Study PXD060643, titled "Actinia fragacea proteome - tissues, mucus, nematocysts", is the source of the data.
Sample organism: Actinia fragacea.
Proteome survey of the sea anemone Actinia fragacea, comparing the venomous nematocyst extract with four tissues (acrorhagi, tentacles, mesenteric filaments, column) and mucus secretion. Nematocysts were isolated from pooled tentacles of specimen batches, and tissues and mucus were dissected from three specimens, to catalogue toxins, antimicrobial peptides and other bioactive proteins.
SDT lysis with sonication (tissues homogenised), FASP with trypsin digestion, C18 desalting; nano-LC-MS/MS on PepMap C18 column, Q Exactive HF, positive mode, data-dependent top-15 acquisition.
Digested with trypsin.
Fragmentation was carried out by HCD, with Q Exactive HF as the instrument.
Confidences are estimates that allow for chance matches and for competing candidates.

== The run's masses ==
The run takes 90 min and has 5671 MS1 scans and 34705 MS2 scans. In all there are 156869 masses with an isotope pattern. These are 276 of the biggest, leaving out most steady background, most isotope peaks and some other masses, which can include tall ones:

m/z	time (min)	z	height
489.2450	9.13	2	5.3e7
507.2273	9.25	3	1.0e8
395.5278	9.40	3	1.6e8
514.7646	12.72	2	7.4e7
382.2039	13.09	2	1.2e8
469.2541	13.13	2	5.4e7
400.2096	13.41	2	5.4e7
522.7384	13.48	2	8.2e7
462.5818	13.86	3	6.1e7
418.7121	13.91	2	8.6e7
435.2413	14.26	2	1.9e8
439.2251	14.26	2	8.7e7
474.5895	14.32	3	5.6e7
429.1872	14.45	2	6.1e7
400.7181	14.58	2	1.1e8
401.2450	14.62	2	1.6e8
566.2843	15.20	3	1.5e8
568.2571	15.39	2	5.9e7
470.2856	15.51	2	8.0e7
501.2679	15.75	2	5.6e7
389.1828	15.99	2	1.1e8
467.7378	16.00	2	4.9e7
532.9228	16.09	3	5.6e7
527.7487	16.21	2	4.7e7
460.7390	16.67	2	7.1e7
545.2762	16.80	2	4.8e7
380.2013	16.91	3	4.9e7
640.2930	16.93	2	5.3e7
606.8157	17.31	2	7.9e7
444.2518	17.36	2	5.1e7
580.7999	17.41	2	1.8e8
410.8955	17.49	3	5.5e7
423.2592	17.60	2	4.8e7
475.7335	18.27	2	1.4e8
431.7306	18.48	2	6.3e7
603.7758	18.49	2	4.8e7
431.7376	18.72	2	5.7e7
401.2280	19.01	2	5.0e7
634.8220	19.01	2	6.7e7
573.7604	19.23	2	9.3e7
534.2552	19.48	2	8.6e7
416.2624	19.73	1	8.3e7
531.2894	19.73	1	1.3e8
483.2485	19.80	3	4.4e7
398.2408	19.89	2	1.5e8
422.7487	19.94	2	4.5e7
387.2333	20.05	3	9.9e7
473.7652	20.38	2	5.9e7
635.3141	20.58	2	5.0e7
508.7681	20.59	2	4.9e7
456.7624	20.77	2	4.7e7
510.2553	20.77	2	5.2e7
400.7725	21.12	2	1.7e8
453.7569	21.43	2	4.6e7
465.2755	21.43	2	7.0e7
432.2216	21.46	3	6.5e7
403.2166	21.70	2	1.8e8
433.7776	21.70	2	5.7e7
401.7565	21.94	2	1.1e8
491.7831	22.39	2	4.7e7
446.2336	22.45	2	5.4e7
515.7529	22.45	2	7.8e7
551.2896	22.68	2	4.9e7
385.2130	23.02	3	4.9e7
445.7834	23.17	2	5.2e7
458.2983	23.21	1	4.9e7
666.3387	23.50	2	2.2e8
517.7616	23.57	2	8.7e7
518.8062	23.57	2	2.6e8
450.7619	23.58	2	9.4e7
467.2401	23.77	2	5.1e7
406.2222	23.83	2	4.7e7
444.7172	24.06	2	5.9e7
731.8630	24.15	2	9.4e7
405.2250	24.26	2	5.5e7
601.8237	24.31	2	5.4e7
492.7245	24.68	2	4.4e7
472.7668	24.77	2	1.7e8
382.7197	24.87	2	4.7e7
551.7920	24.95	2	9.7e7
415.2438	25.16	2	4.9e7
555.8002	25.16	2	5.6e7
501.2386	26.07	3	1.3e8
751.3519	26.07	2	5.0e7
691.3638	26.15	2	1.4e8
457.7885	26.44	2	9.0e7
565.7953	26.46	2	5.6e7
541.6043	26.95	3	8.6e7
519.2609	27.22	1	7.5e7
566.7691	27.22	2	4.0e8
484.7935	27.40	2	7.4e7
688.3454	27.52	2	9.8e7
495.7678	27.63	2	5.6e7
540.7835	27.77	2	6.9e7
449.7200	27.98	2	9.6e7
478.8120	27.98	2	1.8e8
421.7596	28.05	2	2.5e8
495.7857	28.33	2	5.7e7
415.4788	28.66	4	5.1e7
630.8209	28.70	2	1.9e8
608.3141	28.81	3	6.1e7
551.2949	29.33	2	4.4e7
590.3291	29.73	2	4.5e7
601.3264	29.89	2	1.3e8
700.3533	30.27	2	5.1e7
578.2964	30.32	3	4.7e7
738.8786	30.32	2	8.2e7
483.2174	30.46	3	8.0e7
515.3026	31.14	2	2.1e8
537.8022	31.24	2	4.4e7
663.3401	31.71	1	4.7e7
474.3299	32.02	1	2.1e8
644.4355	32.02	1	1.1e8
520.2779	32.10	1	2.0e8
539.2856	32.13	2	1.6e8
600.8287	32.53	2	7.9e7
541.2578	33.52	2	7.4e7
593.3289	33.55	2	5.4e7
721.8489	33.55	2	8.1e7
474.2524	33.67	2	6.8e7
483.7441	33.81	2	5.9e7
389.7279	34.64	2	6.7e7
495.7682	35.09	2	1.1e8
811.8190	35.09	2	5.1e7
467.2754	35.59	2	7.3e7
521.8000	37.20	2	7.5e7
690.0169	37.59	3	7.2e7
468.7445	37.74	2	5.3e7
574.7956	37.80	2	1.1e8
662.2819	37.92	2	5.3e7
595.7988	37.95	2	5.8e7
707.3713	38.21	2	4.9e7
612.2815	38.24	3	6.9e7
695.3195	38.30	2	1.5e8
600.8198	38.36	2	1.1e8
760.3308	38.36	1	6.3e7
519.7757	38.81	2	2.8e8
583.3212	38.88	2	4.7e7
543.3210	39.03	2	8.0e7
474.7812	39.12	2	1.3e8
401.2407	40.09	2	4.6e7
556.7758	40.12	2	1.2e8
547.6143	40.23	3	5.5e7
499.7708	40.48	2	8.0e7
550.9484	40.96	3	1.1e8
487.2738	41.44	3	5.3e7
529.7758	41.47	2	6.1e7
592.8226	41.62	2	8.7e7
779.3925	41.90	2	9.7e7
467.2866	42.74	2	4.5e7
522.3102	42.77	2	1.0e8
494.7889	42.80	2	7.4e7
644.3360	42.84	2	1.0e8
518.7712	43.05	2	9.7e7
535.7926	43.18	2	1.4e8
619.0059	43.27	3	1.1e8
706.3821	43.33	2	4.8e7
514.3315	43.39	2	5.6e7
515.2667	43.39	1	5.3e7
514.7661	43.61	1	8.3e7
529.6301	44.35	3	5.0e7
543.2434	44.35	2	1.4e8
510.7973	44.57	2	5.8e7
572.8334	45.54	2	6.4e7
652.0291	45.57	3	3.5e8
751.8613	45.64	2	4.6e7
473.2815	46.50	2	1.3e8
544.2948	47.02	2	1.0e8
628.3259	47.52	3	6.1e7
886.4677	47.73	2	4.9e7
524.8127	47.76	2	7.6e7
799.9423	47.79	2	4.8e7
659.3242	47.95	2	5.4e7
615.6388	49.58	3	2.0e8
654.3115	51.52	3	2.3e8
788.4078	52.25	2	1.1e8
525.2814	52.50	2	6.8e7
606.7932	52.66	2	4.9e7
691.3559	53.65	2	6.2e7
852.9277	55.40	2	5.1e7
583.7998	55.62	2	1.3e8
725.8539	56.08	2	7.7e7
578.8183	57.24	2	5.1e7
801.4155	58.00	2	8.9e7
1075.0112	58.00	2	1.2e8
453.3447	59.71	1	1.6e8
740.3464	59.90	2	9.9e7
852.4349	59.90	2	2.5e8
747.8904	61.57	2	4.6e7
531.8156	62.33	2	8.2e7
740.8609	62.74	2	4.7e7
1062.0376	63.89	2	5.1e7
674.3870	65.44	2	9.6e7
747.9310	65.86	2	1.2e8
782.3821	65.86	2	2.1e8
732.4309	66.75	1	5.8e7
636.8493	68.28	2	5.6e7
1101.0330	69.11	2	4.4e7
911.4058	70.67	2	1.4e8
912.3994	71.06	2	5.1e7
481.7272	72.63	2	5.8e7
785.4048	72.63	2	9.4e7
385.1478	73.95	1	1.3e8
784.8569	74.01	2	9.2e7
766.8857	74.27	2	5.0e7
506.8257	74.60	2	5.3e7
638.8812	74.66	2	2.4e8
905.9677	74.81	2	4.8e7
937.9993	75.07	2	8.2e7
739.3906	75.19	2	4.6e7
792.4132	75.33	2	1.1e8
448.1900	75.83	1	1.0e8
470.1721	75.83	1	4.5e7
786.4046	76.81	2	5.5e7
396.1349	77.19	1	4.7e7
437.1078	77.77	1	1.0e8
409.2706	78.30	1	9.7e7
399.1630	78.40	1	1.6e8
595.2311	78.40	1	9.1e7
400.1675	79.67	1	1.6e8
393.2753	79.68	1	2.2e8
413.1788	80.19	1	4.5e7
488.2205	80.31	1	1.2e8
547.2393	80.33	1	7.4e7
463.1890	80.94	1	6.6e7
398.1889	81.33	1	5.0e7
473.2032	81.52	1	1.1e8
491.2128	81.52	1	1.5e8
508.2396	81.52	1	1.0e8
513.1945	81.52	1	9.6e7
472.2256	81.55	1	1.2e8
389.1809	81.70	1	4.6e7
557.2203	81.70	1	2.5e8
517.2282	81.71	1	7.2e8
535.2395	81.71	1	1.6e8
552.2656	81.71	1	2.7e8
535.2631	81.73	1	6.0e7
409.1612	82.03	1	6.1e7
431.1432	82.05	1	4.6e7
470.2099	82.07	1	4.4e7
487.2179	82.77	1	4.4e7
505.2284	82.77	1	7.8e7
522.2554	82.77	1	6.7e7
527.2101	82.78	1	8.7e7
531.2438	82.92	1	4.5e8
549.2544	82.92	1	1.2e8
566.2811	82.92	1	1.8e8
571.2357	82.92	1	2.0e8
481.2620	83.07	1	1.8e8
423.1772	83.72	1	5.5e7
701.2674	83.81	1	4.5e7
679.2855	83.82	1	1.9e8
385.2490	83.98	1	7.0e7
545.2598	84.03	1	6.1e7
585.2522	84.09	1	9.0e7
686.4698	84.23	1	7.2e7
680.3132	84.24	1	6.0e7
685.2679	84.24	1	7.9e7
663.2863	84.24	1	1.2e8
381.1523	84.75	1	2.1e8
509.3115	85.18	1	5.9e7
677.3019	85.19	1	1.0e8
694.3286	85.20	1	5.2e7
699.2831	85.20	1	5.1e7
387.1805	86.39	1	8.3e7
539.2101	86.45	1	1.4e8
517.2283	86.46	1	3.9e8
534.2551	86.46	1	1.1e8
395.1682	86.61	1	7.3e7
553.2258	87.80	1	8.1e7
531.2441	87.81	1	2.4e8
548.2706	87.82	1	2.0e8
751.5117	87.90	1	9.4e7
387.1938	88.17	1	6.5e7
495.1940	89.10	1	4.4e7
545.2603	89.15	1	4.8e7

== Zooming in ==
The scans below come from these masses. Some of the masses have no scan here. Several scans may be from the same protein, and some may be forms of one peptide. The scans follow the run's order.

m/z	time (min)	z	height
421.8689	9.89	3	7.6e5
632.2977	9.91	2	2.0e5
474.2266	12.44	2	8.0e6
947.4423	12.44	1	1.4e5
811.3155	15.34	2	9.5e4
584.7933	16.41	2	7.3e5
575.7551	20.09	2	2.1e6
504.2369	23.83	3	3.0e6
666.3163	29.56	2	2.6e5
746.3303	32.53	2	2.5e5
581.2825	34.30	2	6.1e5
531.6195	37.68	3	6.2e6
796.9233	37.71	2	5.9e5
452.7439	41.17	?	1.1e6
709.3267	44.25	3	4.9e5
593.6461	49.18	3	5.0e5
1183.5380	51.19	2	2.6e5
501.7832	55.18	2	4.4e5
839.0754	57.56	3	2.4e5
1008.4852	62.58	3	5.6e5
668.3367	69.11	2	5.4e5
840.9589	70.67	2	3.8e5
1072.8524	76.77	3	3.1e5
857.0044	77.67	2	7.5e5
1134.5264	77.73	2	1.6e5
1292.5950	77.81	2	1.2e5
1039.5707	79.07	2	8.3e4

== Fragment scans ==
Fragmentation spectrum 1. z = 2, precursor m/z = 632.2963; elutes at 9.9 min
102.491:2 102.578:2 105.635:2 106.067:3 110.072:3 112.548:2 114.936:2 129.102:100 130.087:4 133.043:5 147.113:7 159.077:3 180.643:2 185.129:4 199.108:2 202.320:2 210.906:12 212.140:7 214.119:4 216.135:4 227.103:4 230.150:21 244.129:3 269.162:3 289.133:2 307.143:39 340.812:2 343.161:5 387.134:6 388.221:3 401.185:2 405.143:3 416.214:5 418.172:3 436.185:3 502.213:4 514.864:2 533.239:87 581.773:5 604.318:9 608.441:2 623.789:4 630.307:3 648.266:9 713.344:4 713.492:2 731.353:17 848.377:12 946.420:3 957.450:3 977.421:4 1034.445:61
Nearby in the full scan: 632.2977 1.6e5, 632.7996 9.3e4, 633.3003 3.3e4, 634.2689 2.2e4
Peaks accounted for: 129.102 y1-18, 130.087 y1-17, 133.043 C(cam) immonium, 147.113 y1, 199.108 internal PE-28, 212.140 b2-18, 227.103 internal PE, 230.150 b2, 269.162 b3-18, 289.133 y2-18, 307.143 y2, 387.134 internal PEC(+57.02), 388.221 a4, 416.214 b4, 418.172 y3-18, 436.185 y3, 533.239 y4, 581.773 y10^2+, 623.789 precursor-17^2+, 648.266 y5, 713.344 b7-18, 731.353 b7, 848.377 y7, 957.450 b9, 977.421 y8, 1034.445 y9
Call: TKGESIDPEC(+57.02)K (90%)

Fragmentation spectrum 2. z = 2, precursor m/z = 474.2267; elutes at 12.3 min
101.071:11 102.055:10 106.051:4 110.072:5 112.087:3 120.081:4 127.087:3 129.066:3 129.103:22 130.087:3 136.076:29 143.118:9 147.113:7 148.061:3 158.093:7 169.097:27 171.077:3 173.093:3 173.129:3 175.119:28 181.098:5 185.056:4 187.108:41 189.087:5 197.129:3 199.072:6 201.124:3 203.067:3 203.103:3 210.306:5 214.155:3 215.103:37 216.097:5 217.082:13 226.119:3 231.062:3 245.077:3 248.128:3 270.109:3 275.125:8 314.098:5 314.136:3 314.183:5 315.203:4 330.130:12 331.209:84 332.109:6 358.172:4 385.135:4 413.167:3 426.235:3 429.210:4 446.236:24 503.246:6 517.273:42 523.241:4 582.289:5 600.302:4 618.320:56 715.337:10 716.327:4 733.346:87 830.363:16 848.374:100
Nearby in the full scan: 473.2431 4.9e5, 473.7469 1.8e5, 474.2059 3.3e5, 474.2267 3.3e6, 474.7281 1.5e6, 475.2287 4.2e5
Peaks accounted for: 112.087 R-17 immonium, 158.093 y1-17, 173.093 internal TA, 175.119 y1, 187.108 a2, 189.087 internal DT-28, 199.072 internal DT-18, 203.067 internal DD-28, 215.103 b2, 217.082 internal DT, 231.062 internal DD, 314.098 internal DDT-18, 314.183 y3-17, 330.130 b3, 331.209 y3, 332.109 internal DDT, 358.172 y7-18^2+, 413.167 b4-18, 429.210 y4-17, 446.236 y4, 517.273 y5, 618.320 y6, 715.337 y7-18, 716.327 y7-17, 733.346 y7, 830.363 y8-18, 848.374 y8
Call: VDDTADGVR (99%)

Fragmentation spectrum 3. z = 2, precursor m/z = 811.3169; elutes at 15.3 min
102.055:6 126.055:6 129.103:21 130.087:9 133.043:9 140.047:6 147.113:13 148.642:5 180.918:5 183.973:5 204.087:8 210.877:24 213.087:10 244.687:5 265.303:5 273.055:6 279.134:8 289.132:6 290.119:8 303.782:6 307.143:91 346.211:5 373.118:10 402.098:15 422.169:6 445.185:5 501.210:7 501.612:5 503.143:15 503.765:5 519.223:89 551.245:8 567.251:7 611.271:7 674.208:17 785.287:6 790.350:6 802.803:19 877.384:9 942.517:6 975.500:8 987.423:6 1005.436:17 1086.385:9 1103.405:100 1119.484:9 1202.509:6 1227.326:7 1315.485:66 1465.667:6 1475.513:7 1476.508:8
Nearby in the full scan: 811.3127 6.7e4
Peaks accounted for: 102.055 E immonium, 129.103 y1-18, 130.087 y1-17, 133.043 C(cam) immonium, 147.113 y1, 213.087 internal DP, 273.055 b2, 289.132 y2-18, 290.119 y2-17, 307.143 y2, 373.118 internal PDC(+57.02), 402.098 b3, 422.169 y3, 501.210 y4-18, 503.143 b4, 519.223 y4, 551.245 y10-18^2+, 674.208 b6, 790.350 y6, 802.803 precursor-17^2+, 877.384 y7, 987.423 y9-18, 1005.436 y9, 1086.385 b10-17, 1103.405 b10, 1119.484 y10, 1202.509 y11-18, 1315.485 b12, 1475.513 b13, 1476.508 b13 isotope
Call: C(+39.99)EETNGASRDPDC(+57.02)K (75%)

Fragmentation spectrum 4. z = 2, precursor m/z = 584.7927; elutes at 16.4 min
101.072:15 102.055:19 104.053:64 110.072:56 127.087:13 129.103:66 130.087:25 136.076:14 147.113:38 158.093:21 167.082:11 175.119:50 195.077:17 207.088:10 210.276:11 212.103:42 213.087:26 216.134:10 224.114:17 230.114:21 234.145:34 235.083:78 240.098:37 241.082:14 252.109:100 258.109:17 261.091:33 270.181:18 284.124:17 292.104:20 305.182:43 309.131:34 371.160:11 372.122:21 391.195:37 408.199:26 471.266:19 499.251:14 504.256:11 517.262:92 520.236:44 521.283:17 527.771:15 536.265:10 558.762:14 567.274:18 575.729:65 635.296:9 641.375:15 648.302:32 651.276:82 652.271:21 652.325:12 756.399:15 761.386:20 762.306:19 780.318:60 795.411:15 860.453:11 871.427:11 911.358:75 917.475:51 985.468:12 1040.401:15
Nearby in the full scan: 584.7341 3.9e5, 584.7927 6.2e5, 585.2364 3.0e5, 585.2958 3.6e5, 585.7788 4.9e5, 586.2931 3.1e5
Peaks accounted for: 104.053 M immonium, 110.072 H immonium, 129.103 y1-18, 130.087 y1-17, 147.113 y1, 213.087 internal PD, 216.134 y2-18, 224.114 a2, 234.145 y2, 235.083 b2-17, 252.109 b2, 270.181 internal GVI, 284.124 internal PDA, 292.104 b3-17, 305.182 y3, 309.131 b3, 408.199 b4, 499.251 y5-18, 504.256 b5-17, 517.262 y5, 521.283 b5, 527.771 y10^2+, 635.296 b6-17, 648.302 y6, 652.325 b6, 761.386 y7, 860.453 y8, 917.475 y9
Call: NHGVIMPDASK (99%)
Another precursor seems to contribute: QEMEMESER (2+, m/z 584.74): 175.119 y1, 258.109 b2, 391.195 y3, 520.236 y4, 651.276 y5, 780.318 y6, 911.358 y7, 1040.401 y8

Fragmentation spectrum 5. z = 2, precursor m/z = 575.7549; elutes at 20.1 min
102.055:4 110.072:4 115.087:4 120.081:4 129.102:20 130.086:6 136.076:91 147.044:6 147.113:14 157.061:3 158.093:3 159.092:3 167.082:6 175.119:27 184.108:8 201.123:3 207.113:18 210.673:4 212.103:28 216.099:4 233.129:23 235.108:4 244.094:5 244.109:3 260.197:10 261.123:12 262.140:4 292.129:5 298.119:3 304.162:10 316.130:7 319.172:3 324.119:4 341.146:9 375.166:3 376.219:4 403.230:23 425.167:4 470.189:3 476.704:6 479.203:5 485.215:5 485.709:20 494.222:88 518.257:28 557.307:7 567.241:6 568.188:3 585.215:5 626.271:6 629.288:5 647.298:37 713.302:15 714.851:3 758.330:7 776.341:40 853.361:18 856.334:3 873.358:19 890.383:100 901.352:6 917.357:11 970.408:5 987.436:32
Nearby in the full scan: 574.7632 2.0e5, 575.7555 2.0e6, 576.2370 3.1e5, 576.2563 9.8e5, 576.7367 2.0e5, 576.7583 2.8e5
Peaks accounted for: 102.055 E immonium, 136.076 Y immonium, 158.093 y1-17, 175.119 y1, 184.108 internal PN-28, 212.103 internal PN, 216.099 internal NE-28, 233.129 a2, 244.094 internal NE, 261.123 b2, 304.162 y2, 341.146 internal PNE, 375.166 b3, 403.230 y3, 470.189 internal PNEE, 485.215 y8-18^2+, 485.709 y8-17^2+, 494.222 y8^2+, 518.257 y4, 567.241 precursor-17^2+, 585.215 internal PNEED, 629.288 y5-18, 647.298 y5, 758.330 y6-18, 776.341 y6, 873.358 y7-17, 890.383 y7, 970.408 y8-17, 987.436 y8
Call: YPNEEDVER (99%)

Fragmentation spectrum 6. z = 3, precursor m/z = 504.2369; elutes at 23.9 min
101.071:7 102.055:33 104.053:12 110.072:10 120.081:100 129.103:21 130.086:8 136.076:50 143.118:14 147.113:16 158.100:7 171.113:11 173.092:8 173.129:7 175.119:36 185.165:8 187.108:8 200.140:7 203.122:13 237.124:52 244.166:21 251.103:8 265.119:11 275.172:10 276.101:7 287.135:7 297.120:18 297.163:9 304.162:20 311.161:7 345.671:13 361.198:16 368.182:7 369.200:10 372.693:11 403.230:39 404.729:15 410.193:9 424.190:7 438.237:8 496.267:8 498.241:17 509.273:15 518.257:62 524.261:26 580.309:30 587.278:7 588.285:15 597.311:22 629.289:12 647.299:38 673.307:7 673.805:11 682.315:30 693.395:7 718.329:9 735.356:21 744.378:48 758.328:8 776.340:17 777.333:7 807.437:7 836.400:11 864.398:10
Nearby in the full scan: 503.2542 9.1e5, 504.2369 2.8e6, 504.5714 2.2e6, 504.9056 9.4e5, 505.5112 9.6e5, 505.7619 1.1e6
Compared with scan 5, this peptide measures about 360.19 Da heavier. Recurring here: scan 5's y1, y2, y3, y4, y5 and y6. Moved by the same mass: that scan's b3 to 735.356 (b6 here).
Peaks accounted for: 102.055 E immonium, 120.081 F immonium, 136.076 Y immonium, 175.119 y1, 287.135 y2-17, 304.162 y2, 311.161 b5^2+, 361.198 b3, 368.182 b6^2+, 403.230 y3, 424.190 b7-17^2+, 496.267 a4, 518.257 y4, 524.261 b4, 629.289 y5-18, 647.299 y5, 673.307 y11-18^2+, 673.805 y11-17^2+, 682.315 y11^2+, 718.329 b6-17, 735.356 b6, 758.328 y6-18, 776.340 y6, 836.400 a7, 864.398 b7
Call: FGRYPNEEDVER (99%)

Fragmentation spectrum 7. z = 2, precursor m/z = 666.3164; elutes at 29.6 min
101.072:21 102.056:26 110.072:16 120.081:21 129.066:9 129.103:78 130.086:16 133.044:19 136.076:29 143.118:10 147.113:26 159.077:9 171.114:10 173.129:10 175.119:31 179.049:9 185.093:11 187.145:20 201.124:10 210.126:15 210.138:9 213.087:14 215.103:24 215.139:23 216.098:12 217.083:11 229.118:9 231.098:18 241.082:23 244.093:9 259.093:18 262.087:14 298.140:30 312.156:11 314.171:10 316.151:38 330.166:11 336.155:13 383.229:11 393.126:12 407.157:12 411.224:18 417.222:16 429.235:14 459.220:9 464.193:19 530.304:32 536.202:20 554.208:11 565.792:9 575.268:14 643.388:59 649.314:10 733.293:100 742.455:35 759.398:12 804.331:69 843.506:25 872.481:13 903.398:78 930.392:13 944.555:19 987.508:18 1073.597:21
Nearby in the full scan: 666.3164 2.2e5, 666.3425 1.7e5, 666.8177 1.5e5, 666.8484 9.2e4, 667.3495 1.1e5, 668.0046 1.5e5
Peaks accounted for: 102.056 E immonium, 133.044 C(cam) immonium, 175.119 y1, 215.103 b2, 298.140 b3-18, 312.156 internal DTI-18, 316.151 b3, 330.166 internal DTI, 411.224 b4-18, 429.235 b4, 464.193 y3, 733.293 y6, 804.331 y7, 903.398 y8
Call: VDTIVAPGDEC(+57.02)R (99%)

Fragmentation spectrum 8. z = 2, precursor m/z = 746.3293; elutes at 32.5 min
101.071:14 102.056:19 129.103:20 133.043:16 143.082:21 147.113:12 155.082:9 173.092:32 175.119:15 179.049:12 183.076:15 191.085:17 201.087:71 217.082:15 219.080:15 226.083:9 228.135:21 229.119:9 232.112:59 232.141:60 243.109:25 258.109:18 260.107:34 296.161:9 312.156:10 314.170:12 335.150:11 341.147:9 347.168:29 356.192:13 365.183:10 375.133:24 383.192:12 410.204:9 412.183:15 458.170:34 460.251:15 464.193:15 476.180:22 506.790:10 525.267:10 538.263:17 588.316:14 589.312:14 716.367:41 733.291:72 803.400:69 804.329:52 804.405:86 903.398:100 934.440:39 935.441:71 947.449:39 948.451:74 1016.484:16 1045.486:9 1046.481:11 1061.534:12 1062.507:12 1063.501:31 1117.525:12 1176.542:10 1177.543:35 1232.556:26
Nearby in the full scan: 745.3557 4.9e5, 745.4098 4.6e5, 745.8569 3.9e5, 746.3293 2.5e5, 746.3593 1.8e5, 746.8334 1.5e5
Compared with scan 7, this peptide measures about 160.03 Da heavier. Shared peaks include that scan's y1, y3, y6, y7 and y8. Shifted by that mass: scan 7's b2 to 375.133 (b3 here), b3 to 476.180 (b4 here).
Peaks accounted for: 102.056 E immonium, 133.043 a1, 175.119 y1, 232.112 a2, 260.107 b2, 335.150 y2, 341.147 internal APGD, 375.133 b3, 458.170 b4-18, 464.193 y3, 476.180 b4, 733.291 y6, 804.329 y7, 903.398 y8, 1016.484 y9, 1117.525 y10, 1232.556 y11
Call: C(+57.02)VDTIVAPGDEC(+57.02)R (90%)

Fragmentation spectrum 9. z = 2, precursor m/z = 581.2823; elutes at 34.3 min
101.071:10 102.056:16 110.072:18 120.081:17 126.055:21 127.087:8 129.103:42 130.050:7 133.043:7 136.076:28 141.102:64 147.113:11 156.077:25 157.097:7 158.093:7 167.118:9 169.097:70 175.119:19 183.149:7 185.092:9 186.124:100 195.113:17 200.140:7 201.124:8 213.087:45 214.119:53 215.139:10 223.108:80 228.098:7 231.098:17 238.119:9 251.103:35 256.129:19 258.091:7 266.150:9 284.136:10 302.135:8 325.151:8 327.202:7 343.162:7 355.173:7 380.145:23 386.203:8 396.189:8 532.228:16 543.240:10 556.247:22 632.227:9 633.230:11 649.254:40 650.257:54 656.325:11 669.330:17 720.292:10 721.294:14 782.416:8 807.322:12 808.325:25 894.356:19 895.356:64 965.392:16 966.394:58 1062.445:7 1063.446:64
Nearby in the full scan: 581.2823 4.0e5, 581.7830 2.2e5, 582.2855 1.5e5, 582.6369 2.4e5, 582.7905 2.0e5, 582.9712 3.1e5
Peaks accounted for: 102.056 E immonium, 110.072 H immonium, 136.076 Y immonium, 156.077 y1, 223.108 a2, 251.103 b2, 284.136 y3, 355.173 y4, 380.145 b3, 556.247 y6, 669.330 y7, 782.416 y8
Call: SYEILSNAGAH (90%)

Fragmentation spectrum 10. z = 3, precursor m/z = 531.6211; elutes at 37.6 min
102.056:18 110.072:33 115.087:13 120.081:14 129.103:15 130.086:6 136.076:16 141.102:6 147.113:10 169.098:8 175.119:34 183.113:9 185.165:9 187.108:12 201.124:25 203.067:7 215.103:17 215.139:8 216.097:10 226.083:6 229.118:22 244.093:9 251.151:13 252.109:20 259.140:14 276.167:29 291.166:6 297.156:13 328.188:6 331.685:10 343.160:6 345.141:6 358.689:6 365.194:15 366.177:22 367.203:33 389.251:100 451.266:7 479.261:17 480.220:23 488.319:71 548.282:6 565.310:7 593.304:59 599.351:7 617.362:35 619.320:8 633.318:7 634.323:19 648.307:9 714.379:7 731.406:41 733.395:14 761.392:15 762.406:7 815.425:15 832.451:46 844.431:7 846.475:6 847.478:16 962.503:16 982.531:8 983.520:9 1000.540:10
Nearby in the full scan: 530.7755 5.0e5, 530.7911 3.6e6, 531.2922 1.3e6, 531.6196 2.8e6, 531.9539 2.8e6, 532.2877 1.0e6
Peaks accounted for: 102.056 E immonium, 110.072 H immonium, 141.102 internal PA-28, 169.098 internal PA, 175.119 y1, 201.124 a2, 215.139 internal IT, 216.097 internal TN, 226.083 internal NE-18, 229.118 b2, 244.093 internal NE, 251.151 internal LH, 252.109 internal HN, 259.140 y2-17, 276.167 y2, 297.156 b5^2+, 343.160 internal NEV, 345.141 internal TNE, 365.194 internal LHN, 366.177 internal DLH, 389.251 y3, 451.266 a4, 479.261 b4, 480.220 internal DLHN, 488.319 y4, 565.310 a5, 593.304 b5, 599.351 y5-18, 617.362 y5, 714.379 y6-17, 731.406 y6, 733.395 a7, 761.392 b7, 815.425 y7-17, 832.451 y7, 844.431 b8-18, 982.531 y9-18, 983.520 y9-17, 1000.540 y9
Call: IDLHNPATNEVITR (99%)

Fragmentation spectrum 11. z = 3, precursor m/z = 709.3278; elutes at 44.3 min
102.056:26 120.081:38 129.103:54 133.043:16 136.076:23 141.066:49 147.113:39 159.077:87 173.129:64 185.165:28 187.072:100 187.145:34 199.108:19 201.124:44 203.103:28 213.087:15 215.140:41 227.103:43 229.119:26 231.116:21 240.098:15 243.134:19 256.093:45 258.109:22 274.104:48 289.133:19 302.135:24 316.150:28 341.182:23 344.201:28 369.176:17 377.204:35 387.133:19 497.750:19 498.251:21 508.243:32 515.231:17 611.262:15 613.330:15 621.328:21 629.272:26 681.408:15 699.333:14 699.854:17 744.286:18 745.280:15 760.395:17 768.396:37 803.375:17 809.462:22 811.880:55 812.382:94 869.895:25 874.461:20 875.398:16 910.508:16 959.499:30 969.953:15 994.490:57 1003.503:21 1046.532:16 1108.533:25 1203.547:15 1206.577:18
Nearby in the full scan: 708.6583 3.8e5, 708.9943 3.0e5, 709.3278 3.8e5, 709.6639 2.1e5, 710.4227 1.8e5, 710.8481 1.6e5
Peaks accounted for: 102.056 E immonium, 120.081 F immonium, 129.103 y1-18, 133.043 C(cam) immonium, 147.113 y1, 159.077 a2, 187.072 b2, 256.093 b3-18, 274.104 b3, 316.150 internal SID, 369.176 b4-18, 377.204 y3, 387.133 internal PEC(+57.02), 497.750 y8^2+, 498.251 y8^2+ isotope, 508.243 y4, 515.231 internal PEC(+57.02)K, 621.328 y5, 629.272 internal PEC(+57.02)KN, 768.396 y6, 803.375 y13-17^2+, 811.880 y13^2+, 812.382 y13^2+ isotope, 994.490 y8, 1108.533 y9
Call: GESIDPEC(+57.02)KNPEFLMTEK via the M+2 peak (90%); GESIDPEC(+57.02)KN(+0.98)PEFLMTEK via the M+1 peak (5%)
The 1 Da shift has two readings: isotope or deamidation.

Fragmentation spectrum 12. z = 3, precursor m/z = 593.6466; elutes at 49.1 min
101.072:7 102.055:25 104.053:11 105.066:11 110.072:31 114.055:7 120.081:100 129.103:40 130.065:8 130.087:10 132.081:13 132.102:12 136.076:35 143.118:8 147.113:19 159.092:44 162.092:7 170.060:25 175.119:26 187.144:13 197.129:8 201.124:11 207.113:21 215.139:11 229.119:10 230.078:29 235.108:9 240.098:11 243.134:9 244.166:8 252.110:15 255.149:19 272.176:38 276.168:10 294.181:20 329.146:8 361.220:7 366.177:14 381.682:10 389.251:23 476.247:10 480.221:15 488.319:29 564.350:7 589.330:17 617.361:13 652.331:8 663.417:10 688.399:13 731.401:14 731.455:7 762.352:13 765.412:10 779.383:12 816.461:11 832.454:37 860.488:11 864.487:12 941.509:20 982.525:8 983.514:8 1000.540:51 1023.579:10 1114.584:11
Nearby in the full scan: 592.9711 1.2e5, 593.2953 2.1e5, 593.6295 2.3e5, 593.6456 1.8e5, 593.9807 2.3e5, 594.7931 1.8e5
Relative to scan 10, the neutral mass is about 186.08 Da heavier. Shared peaks include that scan's y1, y2, y3, y4, y5, y6, y7 and y9. Shifted by that mass: that scan's b5 to 779.383 (b6 here).
Peaks accounted for: 102.055 E immonium, 110.072 H immonium, 159.092 W immonium, 175.119 y1, 272.176 a2, 276.168 y2, 366.177 internal DLH, 381.682 b6-17^2+, 389.251 y3, 480.221 internal DLHN, 488.319 y4, 617.361 y5, 731.401 y6, 762.352 b6-17, 779.383 b6, 832.454 y7, 982.525 y9-18, 983.514 y9-17, 1000.540 y9, 1114.584 y10
Call: WIDLHNPATNEVITR (99%)

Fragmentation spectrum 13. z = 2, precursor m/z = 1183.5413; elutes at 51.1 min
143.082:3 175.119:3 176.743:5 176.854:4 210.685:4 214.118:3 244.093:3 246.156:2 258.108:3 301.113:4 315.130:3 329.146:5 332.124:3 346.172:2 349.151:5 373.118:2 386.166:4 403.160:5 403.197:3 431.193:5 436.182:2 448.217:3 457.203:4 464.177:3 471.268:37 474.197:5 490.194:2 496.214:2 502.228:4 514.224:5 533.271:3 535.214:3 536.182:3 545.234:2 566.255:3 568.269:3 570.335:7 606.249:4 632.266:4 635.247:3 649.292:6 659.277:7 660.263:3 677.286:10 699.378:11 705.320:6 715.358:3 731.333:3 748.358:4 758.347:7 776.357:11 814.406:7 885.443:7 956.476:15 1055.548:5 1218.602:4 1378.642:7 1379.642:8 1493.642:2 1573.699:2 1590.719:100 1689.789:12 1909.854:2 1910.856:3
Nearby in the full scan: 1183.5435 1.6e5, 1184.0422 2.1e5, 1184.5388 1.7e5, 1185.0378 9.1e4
Peaks accounted for: 143.082 b2, 175.119 y1, 214.118 b3, 244.093 internal DQ, 246.156 y2, 258.108 internal AAD, 301.113 internal DQG, 315.130 internal ADQ, 329.146 b4, 349.151 internal QGY, 373.118 internal PDC(+57.02), 386.166 internal AADQ, 448.217 internal QGYV, 457.203 b5, 464.177 internal DQGY, 471.268 y4, 496.214 b6-18, 514.224 b6, 536.182 internal PDC(+57.02)Y, 570.335 y5, 635.247 internal PDC(+57.02)YV, 649.292 a7, 659.277 b7-18, 660.263 b7-17, 677.286 b7, 699.378 y6, 748.358 a8, 758.347 b8-18, 776.357 b8, 814.406 y7, 885.443 y8, 956.476 y9, 1055.548 y10, 1218.602 y11, 1378.642 y12, 1379.642 y12 isotope, 1573.699 y14-17, 1590.719 y14, 1689.789 y15
Call: AAADQGYVPDC(+57.02)YVAADEVPQAR (99%)

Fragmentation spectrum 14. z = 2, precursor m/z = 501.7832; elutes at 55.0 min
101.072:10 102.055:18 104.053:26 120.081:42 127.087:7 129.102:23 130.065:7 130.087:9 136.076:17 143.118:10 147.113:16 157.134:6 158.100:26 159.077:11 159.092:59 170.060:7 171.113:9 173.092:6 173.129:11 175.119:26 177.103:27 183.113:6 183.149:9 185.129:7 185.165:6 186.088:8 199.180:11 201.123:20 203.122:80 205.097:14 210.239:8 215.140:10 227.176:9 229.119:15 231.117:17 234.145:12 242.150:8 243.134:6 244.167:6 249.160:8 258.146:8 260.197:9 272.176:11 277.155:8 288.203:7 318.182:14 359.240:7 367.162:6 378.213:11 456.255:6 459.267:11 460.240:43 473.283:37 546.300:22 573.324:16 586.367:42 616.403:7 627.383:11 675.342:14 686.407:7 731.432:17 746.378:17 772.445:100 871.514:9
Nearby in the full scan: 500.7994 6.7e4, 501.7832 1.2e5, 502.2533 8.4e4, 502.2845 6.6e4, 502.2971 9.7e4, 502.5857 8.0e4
Peaks accounted for: 104.053 M immonium, 159.092 W immonium, 175.119 y1, 203.122 a2, 231.117 b2, 288.203 y2, 359.240 y3, 378.213 y6-17^2+, 456.255 y4-17, 473.283 y4, 586.367 y5, 772.445 y6, 871.514 y7
Call: MVWLNAIR (99%)

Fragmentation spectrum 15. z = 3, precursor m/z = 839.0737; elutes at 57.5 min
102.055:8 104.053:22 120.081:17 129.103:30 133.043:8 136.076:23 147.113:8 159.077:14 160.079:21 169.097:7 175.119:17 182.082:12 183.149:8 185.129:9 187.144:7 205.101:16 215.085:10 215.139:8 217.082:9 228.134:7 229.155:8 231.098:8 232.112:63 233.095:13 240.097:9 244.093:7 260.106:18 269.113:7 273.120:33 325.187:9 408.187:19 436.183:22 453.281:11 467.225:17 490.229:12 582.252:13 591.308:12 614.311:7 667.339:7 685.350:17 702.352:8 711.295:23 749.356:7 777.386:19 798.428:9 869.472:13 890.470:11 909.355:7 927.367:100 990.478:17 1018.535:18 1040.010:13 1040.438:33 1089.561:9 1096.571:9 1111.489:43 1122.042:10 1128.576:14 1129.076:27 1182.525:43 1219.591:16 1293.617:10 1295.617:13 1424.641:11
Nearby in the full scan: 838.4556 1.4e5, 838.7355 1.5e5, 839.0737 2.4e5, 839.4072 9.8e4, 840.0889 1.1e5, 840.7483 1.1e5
Peaks accounted for: 102.055 E immonium, 136.076 Y immonium, 159.077 b2, 175.119 y1, 185.129 internal AL, 217.082 internal SE, 228.134 internal LN, 244.093 internal NE, 273.120 b3, 408.187 a4, 436.183 b4, 467.225 y3, 582.252 y4, 702.352 b13^2+, 711.295 y5, 909.355 y7-18, 927.367 y7, 990.478 y17^2+, 1040.010 y18^2+, 1040.438 y8, 1111.489 y9, 1182.525 y10, 1219.591 b11, 1295.617 y11, 1424.641 y12
Call: TGNYVALNEKEIAALSEEDYER via the M+1 peak (99%)

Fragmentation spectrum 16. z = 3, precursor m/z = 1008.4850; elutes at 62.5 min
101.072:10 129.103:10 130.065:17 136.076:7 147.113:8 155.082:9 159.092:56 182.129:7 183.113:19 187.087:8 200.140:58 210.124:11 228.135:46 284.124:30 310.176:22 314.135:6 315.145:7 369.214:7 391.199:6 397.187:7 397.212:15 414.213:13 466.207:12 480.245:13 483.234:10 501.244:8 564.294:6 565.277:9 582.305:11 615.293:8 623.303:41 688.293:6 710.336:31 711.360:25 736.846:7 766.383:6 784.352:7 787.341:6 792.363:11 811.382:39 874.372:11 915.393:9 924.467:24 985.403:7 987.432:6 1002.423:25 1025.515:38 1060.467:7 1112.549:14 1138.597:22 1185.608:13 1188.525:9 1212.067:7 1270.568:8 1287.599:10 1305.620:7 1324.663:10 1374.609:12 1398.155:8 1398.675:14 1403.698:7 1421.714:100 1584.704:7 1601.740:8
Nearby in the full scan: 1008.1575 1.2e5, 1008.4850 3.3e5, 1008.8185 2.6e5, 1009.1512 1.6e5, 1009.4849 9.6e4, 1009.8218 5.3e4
Peaks accounted for: none
Call: unknown

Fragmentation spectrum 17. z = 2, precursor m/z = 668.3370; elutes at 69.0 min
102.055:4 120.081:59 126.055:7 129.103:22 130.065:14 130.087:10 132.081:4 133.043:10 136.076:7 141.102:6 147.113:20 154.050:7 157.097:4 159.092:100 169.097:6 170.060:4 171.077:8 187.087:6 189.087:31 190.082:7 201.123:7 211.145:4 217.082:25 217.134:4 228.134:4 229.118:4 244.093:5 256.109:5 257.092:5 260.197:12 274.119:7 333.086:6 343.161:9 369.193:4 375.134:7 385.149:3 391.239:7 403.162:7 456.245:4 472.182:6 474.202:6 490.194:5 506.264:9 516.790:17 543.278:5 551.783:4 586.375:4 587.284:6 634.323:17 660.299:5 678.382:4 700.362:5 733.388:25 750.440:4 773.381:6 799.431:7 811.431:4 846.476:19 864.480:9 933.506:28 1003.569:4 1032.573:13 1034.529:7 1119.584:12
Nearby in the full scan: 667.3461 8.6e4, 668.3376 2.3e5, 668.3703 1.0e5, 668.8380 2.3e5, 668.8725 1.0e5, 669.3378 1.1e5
Peaks accounted for: 102.055 E immonium, 129.103 y1-18, 130.087 y1-17, 147.113 y1, 159.092 W immonium, 189.087 a2, 201.123 internal SL, 217.082 b2, 228.134 internal VQ, 244.093 internal QD, 256.109 internal WS-18, 260.197 y2, 274.119 internal WS, 343.161 internal VQD, 375.134 internal QDM, 385.149 b3-18, 391.239 y3, 403.162 b3, 456.245 internal LVQD, 472.182 b4-18, 474.202 internal VQDM, 490.194 b4, 506.264 y4, 551.783 y9-17^2+, 634.323 y5, 733.388 y6, 846.476 y7, 933.506 y8, 1119.584 y9
Call: SEWSLVQDMIK (99%)

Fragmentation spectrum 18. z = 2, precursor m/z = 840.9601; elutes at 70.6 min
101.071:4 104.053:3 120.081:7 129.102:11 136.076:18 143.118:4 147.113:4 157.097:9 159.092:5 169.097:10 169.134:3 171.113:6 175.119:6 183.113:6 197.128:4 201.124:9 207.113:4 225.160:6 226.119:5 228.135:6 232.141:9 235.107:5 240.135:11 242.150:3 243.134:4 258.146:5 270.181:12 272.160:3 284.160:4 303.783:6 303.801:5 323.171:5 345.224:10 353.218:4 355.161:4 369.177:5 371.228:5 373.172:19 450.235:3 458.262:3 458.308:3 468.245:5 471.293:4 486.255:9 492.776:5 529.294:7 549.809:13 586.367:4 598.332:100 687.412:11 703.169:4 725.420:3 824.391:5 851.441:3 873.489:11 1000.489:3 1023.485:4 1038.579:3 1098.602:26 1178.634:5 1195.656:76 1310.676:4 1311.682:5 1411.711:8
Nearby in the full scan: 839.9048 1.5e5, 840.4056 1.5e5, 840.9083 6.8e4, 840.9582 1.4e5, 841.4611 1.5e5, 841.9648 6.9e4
Peaks accounted for: 101.071 Q immonium, 129.102 internal GV-28, 143.118 a2, 157.097 internal GV, 159.092 W immonium, 171.113 b2, 175.119 y1, 183.113 internal VT-18, 201.124 internal VT, 226.119 internal PQ, 232.141 y2, 240.135 internal GVT-18, 242.150 internal QI, 258.146 internal GVT, 270.181 b3, 323.171 internal PPQ, 345.224 y3, 353.218 b4-18, 371.228 b4, 373.172 internal GVTD, 458.262 a5, 458.308 y4, 468.245 b5-18, 486.255 b5, 549.809 y9^2+, 586.367 y5, 598.332 y10^2+, 687.412 y6, 873.489 y7, 1098.602 y9, 1178.634 y10-17, 1195.656 y10, 1310.676 y11, 1311.682 y11 isotope
Call: LGVTDPPQWTQILGR (99%)

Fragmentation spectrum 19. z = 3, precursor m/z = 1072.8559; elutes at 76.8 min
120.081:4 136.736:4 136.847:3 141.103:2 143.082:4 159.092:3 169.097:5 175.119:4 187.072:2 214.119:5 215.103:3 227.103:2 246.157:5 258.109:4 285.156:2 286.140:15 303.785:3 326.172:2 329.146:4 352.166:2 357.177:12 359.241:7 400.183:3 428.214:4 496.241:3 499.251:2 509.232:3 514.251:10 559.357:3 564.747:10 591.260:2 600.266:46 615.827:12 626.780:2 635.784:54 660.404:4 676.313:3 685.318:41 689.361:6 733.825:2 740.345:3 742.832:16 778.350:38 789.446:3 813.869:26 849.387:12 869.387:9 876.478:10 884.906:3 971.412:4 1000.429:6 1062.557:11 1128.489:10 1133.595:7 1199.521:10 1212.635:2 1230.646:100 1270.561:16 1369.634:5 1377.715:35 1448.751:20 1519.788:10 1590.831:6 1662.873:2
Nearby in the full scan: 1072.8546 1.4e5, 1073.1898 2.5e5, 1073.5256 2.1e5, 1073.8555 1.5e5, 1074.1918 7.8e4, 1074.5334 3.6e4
Peaks accounted for: 120.081 F immonium, 141.103 internal PA-28, 143.082 internal AA, 159.092 W immonium, 169.097 internal PA, 175.119 y1, 187.072 internal DA, 214.119 internal AAA, 215.103 internal VD, 227.103 internal PE, 246.157 y2, 258.109 internal DAA, 285.156 internal AAAA, 286.140 internal STP, 326.172 b3, 329.146 internal DAAA, 357.177 internal AAVD, 359.241 y3, 496.241 b5-18, 514.251 b5, 559.357 y5, 615.827 y11^2+, 660.404 y6, 689.361 y12^2+, 740.345 b7, 789.446 y7, 869.387 b8, 876.478 y8, 1000.429 b9, 1062.557 y9, 1128.489 b10, 1133.595 y10, 1199.521 b11, 1212.635 y11-18, 1230.646 y11, 1270.561 b12, 1369.634 b13, 1377.715 y12, 1448.751 y13, 1519.788 y14, 1590.831 y15
Call: VPESTPEEMQAAVDAAAAAFPAWSETSILAR (85%); PVESTPEEMQAAVDAAAAAFPAWSETSILAR (10%)
The order of two neighbouring residues is in doubt.

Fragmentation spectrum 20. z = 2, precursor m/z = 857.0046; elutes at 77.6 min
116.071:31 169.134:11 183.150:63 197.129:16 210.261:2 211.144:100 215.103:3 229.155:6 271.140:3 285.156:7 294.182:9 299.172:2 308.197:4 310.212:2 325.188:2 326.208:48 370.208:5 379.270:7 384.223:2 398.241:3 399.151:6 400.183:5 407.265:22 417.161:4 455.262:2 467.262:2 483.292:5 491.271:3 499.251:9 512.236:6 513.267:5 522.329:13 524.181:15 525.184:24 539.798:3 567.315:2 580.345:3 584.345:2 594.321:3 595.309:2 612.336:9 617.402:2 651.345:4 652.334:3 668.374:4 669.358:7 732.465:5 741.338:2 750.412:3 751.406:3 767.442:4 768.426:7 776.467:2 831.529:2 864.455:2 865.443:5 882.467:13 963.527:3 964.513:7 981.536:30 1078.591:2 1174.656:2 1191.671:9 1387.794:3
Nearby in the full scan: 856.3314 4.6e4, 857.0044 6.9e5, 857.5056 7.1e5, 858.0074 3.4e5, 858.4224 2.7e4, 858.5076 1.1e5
Peaks accounted for: 116.071 y1, 211.144 y2-18, 215.103 b2, 229.155 y2, 271.140 internal GVN, 285.156 internal VGQ, 294.182 internal PVP, 299.172 internal GQI, 308.197 y3-18, 310.212 internal VPI, 326.208 y3, 370.208 internal GVNV, 384.223 internal IGVN, 398.241 internal VGQI, 400.183 internal DVGQ, 407.265 y4-18, 499.251 b5, 522.329 y5, 594.321 b6-18, 595.309 b6-17, 612.336 b6, 617.402 internal PIPVPL, 651.345 b7-18, 652.334 b7-17, 669.358 b7, 732.465 y7, 750.412 b8-18, 751.406 b8-17, 768.426 b8, 831.529 y8, 864.455 b9-18, 865.443 b9-17, 882.467 b9, 963.527 b10-18, 964.513 b10-17, 981.536 b10, 1078.591 b11, 1174.656 b12-17, 1191.671 b12, 1387.794 b14
Call: VDVGQIGVNVPIPVPLP (99%)

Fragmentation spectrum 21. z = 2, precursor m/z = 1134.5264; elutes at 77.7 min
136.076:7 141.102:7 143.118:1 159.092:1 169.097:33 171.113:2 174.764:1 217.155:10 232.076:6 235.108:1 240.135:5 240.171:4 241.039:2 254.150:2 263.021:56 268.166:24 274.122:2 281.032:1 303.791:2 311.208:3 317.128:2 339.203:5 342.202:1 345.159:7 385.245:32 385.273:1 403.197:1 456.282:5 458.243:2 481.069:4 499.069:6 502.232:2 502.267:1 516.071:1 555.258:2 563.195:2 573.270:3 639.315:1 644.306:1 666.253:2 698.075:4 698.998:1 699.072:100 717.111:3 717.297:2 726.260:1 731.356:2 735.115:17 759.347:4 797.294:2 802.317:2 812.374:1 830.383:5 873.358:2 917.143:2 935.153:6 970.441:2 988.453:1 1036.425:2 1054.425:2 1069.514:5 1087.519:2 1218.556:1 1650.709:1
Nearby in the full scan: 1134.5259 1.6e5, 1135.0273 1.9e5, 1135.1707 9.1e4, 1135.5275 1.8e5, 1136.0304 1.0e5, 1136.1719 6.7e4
Peaks accounted for: 136.076 Y immonium, 159.092 W immonium, 217.155 y2, 232.076 b2, 240.135 internal APA, 268.166 internal PAV, 317.128 internal C(+57.02)GV, 339.203 internal APAV, 342.202 internal ILD, 345.159 b3, 385.245 y4, 403.197 internal YAPA, 456.282 y5, 458.243 b4, 502.232 internal C(+57.02)ILD, 555.258 b5-18, 573.270 b5, 731.356 a6, 759.347 b6, 812.374 b7-18, 830.383 b7, 970.441 b9-18, 988.453 b9, 1069.514 b10-18, 1087.519 b10, 1218.556 b11
Call: AC(+57.02)ILDWAGTVMDC(+57.02)GVYAPAVV (99%)

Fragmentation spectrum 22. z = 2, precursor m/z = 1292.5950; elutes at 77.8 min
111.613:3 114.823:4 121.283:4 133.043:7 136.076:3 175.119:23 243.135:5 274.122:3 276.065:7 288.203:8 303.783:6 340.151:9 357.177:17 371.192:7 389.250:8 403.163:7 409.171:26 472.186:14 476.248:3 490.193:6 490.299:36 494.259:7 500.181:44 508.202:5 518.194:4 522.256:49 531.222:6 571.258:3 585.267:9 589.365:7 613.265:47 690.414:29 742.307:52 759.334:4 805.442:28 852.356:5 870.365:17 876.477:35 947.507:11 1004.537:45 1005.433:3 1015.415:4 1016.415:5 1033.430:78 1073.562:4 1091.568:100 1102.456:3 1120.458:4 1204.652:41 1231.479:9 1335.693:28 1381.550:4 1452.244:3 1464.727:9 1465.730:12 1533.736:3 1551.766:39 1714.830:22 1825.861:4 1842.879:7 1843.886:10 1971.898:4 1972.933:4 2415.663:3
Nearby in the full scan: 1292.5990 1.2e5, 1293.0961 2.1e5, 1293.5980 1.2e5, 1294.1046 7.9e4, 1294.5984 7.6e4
Peaks accounted for: 133.043 C(cam) immonium, 136.076 Y immonium, 175.119 y1, 243.135 internal LE, 274.122 internal C(+57.02)L, 276.065 internal DC(+57.02), 288.203 y2, 340.151 b3, 371.192 internal LEQ, 389.250 y3, 403.163 internal C(+57.02)LE, 472.186 a4, 490.299 y4, 500.181 b4, 508.202 internal EQYS, 518.194 internal DC(+57.02)LE, 531.222 internal C(+57.02)LEQ, 585.267 a5, 589.365 y5, 613.265 b5, 690.414 y6, 742.307 b6, 805.442 y7, 852.356 b7-18, 870.365 b7, 876.477 y8, 947.507 y9, 1004.537 y10, 1005.433 a8, 1015.415 b8-18, 1016.415 b8-18 isotope, 1033.430 b8, 1073.562 y11-18, 1091.568 y11, 1102.456 b9-18, 1120.458 b9, 1204.652 y12, 1335.693 y13, 1464.727 y14, 1465.730 y14 isotope, 1551.766 y15, 1714.830 y16, 1825.861 y17-17, 1842.879 y17, 1843.886 y17 isotope
Call: (-17.03)-QIDC(+57.02)LEQYSEMISGAADTVTTLR (90%)

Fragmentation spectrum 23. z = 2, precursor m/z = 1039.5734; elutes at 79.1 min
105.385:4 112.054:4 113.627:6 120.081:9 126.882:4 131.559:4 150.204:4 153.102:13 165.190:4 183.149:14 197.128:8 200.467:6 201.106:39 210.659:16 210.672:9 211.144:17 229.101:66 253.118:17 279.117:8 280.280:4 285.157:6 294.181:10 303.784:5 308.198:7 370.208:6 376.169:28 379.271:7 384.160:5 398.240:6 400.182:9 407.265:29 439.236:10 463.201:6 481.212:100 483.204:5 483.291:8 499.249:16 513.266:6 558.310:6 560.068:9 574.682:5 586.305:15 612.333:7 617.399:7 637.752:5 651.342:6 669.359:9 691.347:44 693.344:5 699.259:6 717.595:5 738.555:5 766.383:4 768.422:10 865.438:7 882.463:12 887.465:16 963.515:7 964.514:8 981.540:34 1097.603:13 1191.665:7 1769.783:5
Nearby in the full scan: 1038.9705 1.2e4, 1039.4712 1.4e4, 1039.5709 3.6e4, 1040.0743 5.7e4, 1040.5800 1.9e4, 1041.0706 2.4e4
Relative to scan 20, this peptide measures about 365.14 Da heavier. The peaks in common include scan 20's b5, b6, b7, b8, b9, b10 and b12. Moved by the same mass: scan 20's y1 to 481.212 (y4 here), y3 to 691.347 (y6 here), y5 to 887.465 (y8 here), y7 to 1097.603 (y10 here).
Peaks accounted for: 120.081 F immonium, 183.149 internal PI-28, 197.128 internal VP, 201.106 internal PM-28, 211.144 internal PI, 229.101 internal PM, 253.118 y2, 279.117 internal MF, 285.157 internal VGQ, 294.181 internal PVP, 308.198 internal PIP, 370.208 internal GVNV, 376.169 internal PMF, 384.160 y3, 398.240 internal VGQI, 400.182 internal DVGQ, 407.265 internal VPIP, 439.236 internal PLPM, 463.201 y4-18, 481.212 y4, 499.249 b5, 586.305 internal PLPMF, 612.333 b6, 617.399 internal PIPVPL, 651.342 b7-18, 669.359 b7, 691.347 y6, 768.422 b8, 865.438 b9-17, 882.463 b9, 887.465 y8, 963.515 b10-18, 964.514 b10-17, 981.540 b10, 1097.603 y10, 1191.665 b12
Call: VDVGQIGVNVPIPVPLPMFS (99%)

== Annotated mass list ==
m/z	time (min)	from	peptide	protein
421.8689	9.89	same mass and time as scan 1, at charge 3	TKGESIDPEC(+57.02)K	Uncharacterized protein LOC116303290 (A0A6P8IQW9)
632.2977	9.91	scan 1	TKGESIDPEC(+57.02)K	Uncharacterized protein LOC116303290 (A0A6P8IQW9)
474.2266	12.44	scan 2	VDDTADGVR	Uncharacterized protein LOC116289900 (A0A6P8HAR1)
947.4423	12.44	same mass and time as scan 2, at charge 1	VDDTADGVR	Uncharacterized protein LOC116289900 (A0A6P8HAR1)
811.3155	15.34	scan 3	C(+39.99)EETNGASRDPDC(+57.02)K (uncertain)	Uncharacterized protein LOC116303290 (A0A6P8IQW9), if the peptide is right
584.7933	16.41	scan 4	NHGVIMPDASK	methylmalonate-semialdehyde dehydrogenase (CoA acylating) (A0A6P8IA40)
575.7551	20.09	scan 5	YPNEEDVER	Uncharacterized protein LOC116289900 (A0A6P8HAR1)
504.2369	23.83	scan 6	FGRYPNEEDVER	Uncharacterized protein LOC116289900 (A0A6P8HAR1)
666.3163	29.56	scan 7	VDTIVAPGDEC(+57.02)R	Uncharacterized protein LOC116302974 (A0A6P8IPI4)
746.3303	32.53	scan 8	C(+57.02)VDTIVAPGDEC(+57.02)R	Uncharacterized protein LOC116302974 (A0A6P8IPI4)
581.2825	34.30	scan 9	SYEILSNAGAH	Uncharacterized protein LOC116289900 (A0A6P8HAR1)
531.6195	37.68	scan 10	IDLHNPATNEVITR	methylmalonate-semialdehyde dehydrogenase (CoA acylating) (A0A6P8IA40)
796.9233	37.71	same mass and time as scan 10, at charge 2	IDLHNPATNEVITR	methylmalonate-semialdehyde dehydrogenase (CoA acylating) (A0A6P8IA40)
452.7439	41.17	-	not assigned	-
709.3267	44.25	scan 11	GESIDPEC(+57.02)KNPEFLMTEK via the M+2 peak	Uncharacterized protein LOC116303290 (A0A6P8IQW9)
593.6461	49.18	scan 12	WIDLHNPATNEVITR	methylmalonate-semialdehyde dehydrogenase (CoA acylating) (A0A6P8IA40)
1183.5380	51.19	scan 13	AAADQGYVPDC(+57.02)YVAADEVPQAR	Uncharacterized protein LOC116289900 (A0A6P8HAR1)
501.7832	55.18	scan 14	MVWLNAIR	Uncharacterized protein LOC116289900 (A0A6P8HAR1)
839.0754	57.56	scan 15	TGNYVALNEKEIAALSEEDYER via the M+1 peak	Uncharacterized protein LOC116289900 (A0A6P8HAR1)
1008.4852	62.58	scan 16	not assigned	-
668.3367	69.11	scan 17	SEWSLVQDMIK	Arginine kinase-like (A0A6P8J6I9)
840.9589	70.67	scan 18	LGVTDPPQWTQILGR	Uncharacterized protein LOC116302974 (A0A6P8IPI4)
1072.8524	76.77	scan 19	VPESTPEEMQAAVDAAAAAFPAWSETSILAR	methylmalonate-semialdehyde dehydrogenase (CoA acylating) (A0A6P8IA40)
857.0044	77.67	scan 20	VDVGQIGVNVPIPVPLP	methylmalonate-semialdehyde dehydrogenase (CoA acylating) (A0A6P8IA40)
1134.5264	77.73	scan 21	AC(+57.02)ILDWAGTVMDC(+57.02)GVYAPAVV	Uncharacterized protein LOC116289900 (A0A6P8HAR1)
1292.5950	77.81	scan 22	(-17.03)-QIDC(+57.02)LEQYSEMISGAADTVTTLR	Uncharacterized protein LOC116289900 (A0A6P8HAR1)
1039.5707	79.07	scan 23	VDVGQIGVNVPIPVPLPMFS	methylmalonate-semialdehyde dehydrogenase (CoA acylating) (A0A6P8IA40)

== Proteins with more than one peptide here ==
- Scans 1 and 11: 2 peptides of Uncharacterized protein LOC116303290 (LOC116303290, A0A6P8IQW9, Actinia tenebrosa). These scans cover residues 114-133 of its 210 residues. Scan 3 may belong here too.
- Scans 2, 5, 6, 9, 13, 14, 15, 21 and 22: 9 peptides of Uncharacterized protein LOC116289900 (LOC116289900, A0A6P8HAR1, Actinia tenebrosa). These scans cover residues 72-92, 138-149, 158-180, 204-225, 230-237, 249-257, 272-293 and 298-308 of its 334 residues.
- Scans 4, 10, 12, 19, 20 and 23: 6 peptides of methylmalonate-semialdehyde dehydrogenase (CoA acylating) (LOC116297478, A0A6P8IA40, Actinia tenebrosa). These scans cover residues 46-91, 278-288 and 454-473 of its 524 residues.
- Scans 7, 8 and 18: 3 peptides of Uncharacterized protein LOC116302974 (LOC116302974, A0A6P8IPI4, Actinia tenebrosa). These scans cover residues 49-61 and 326-340 of its 730 residues.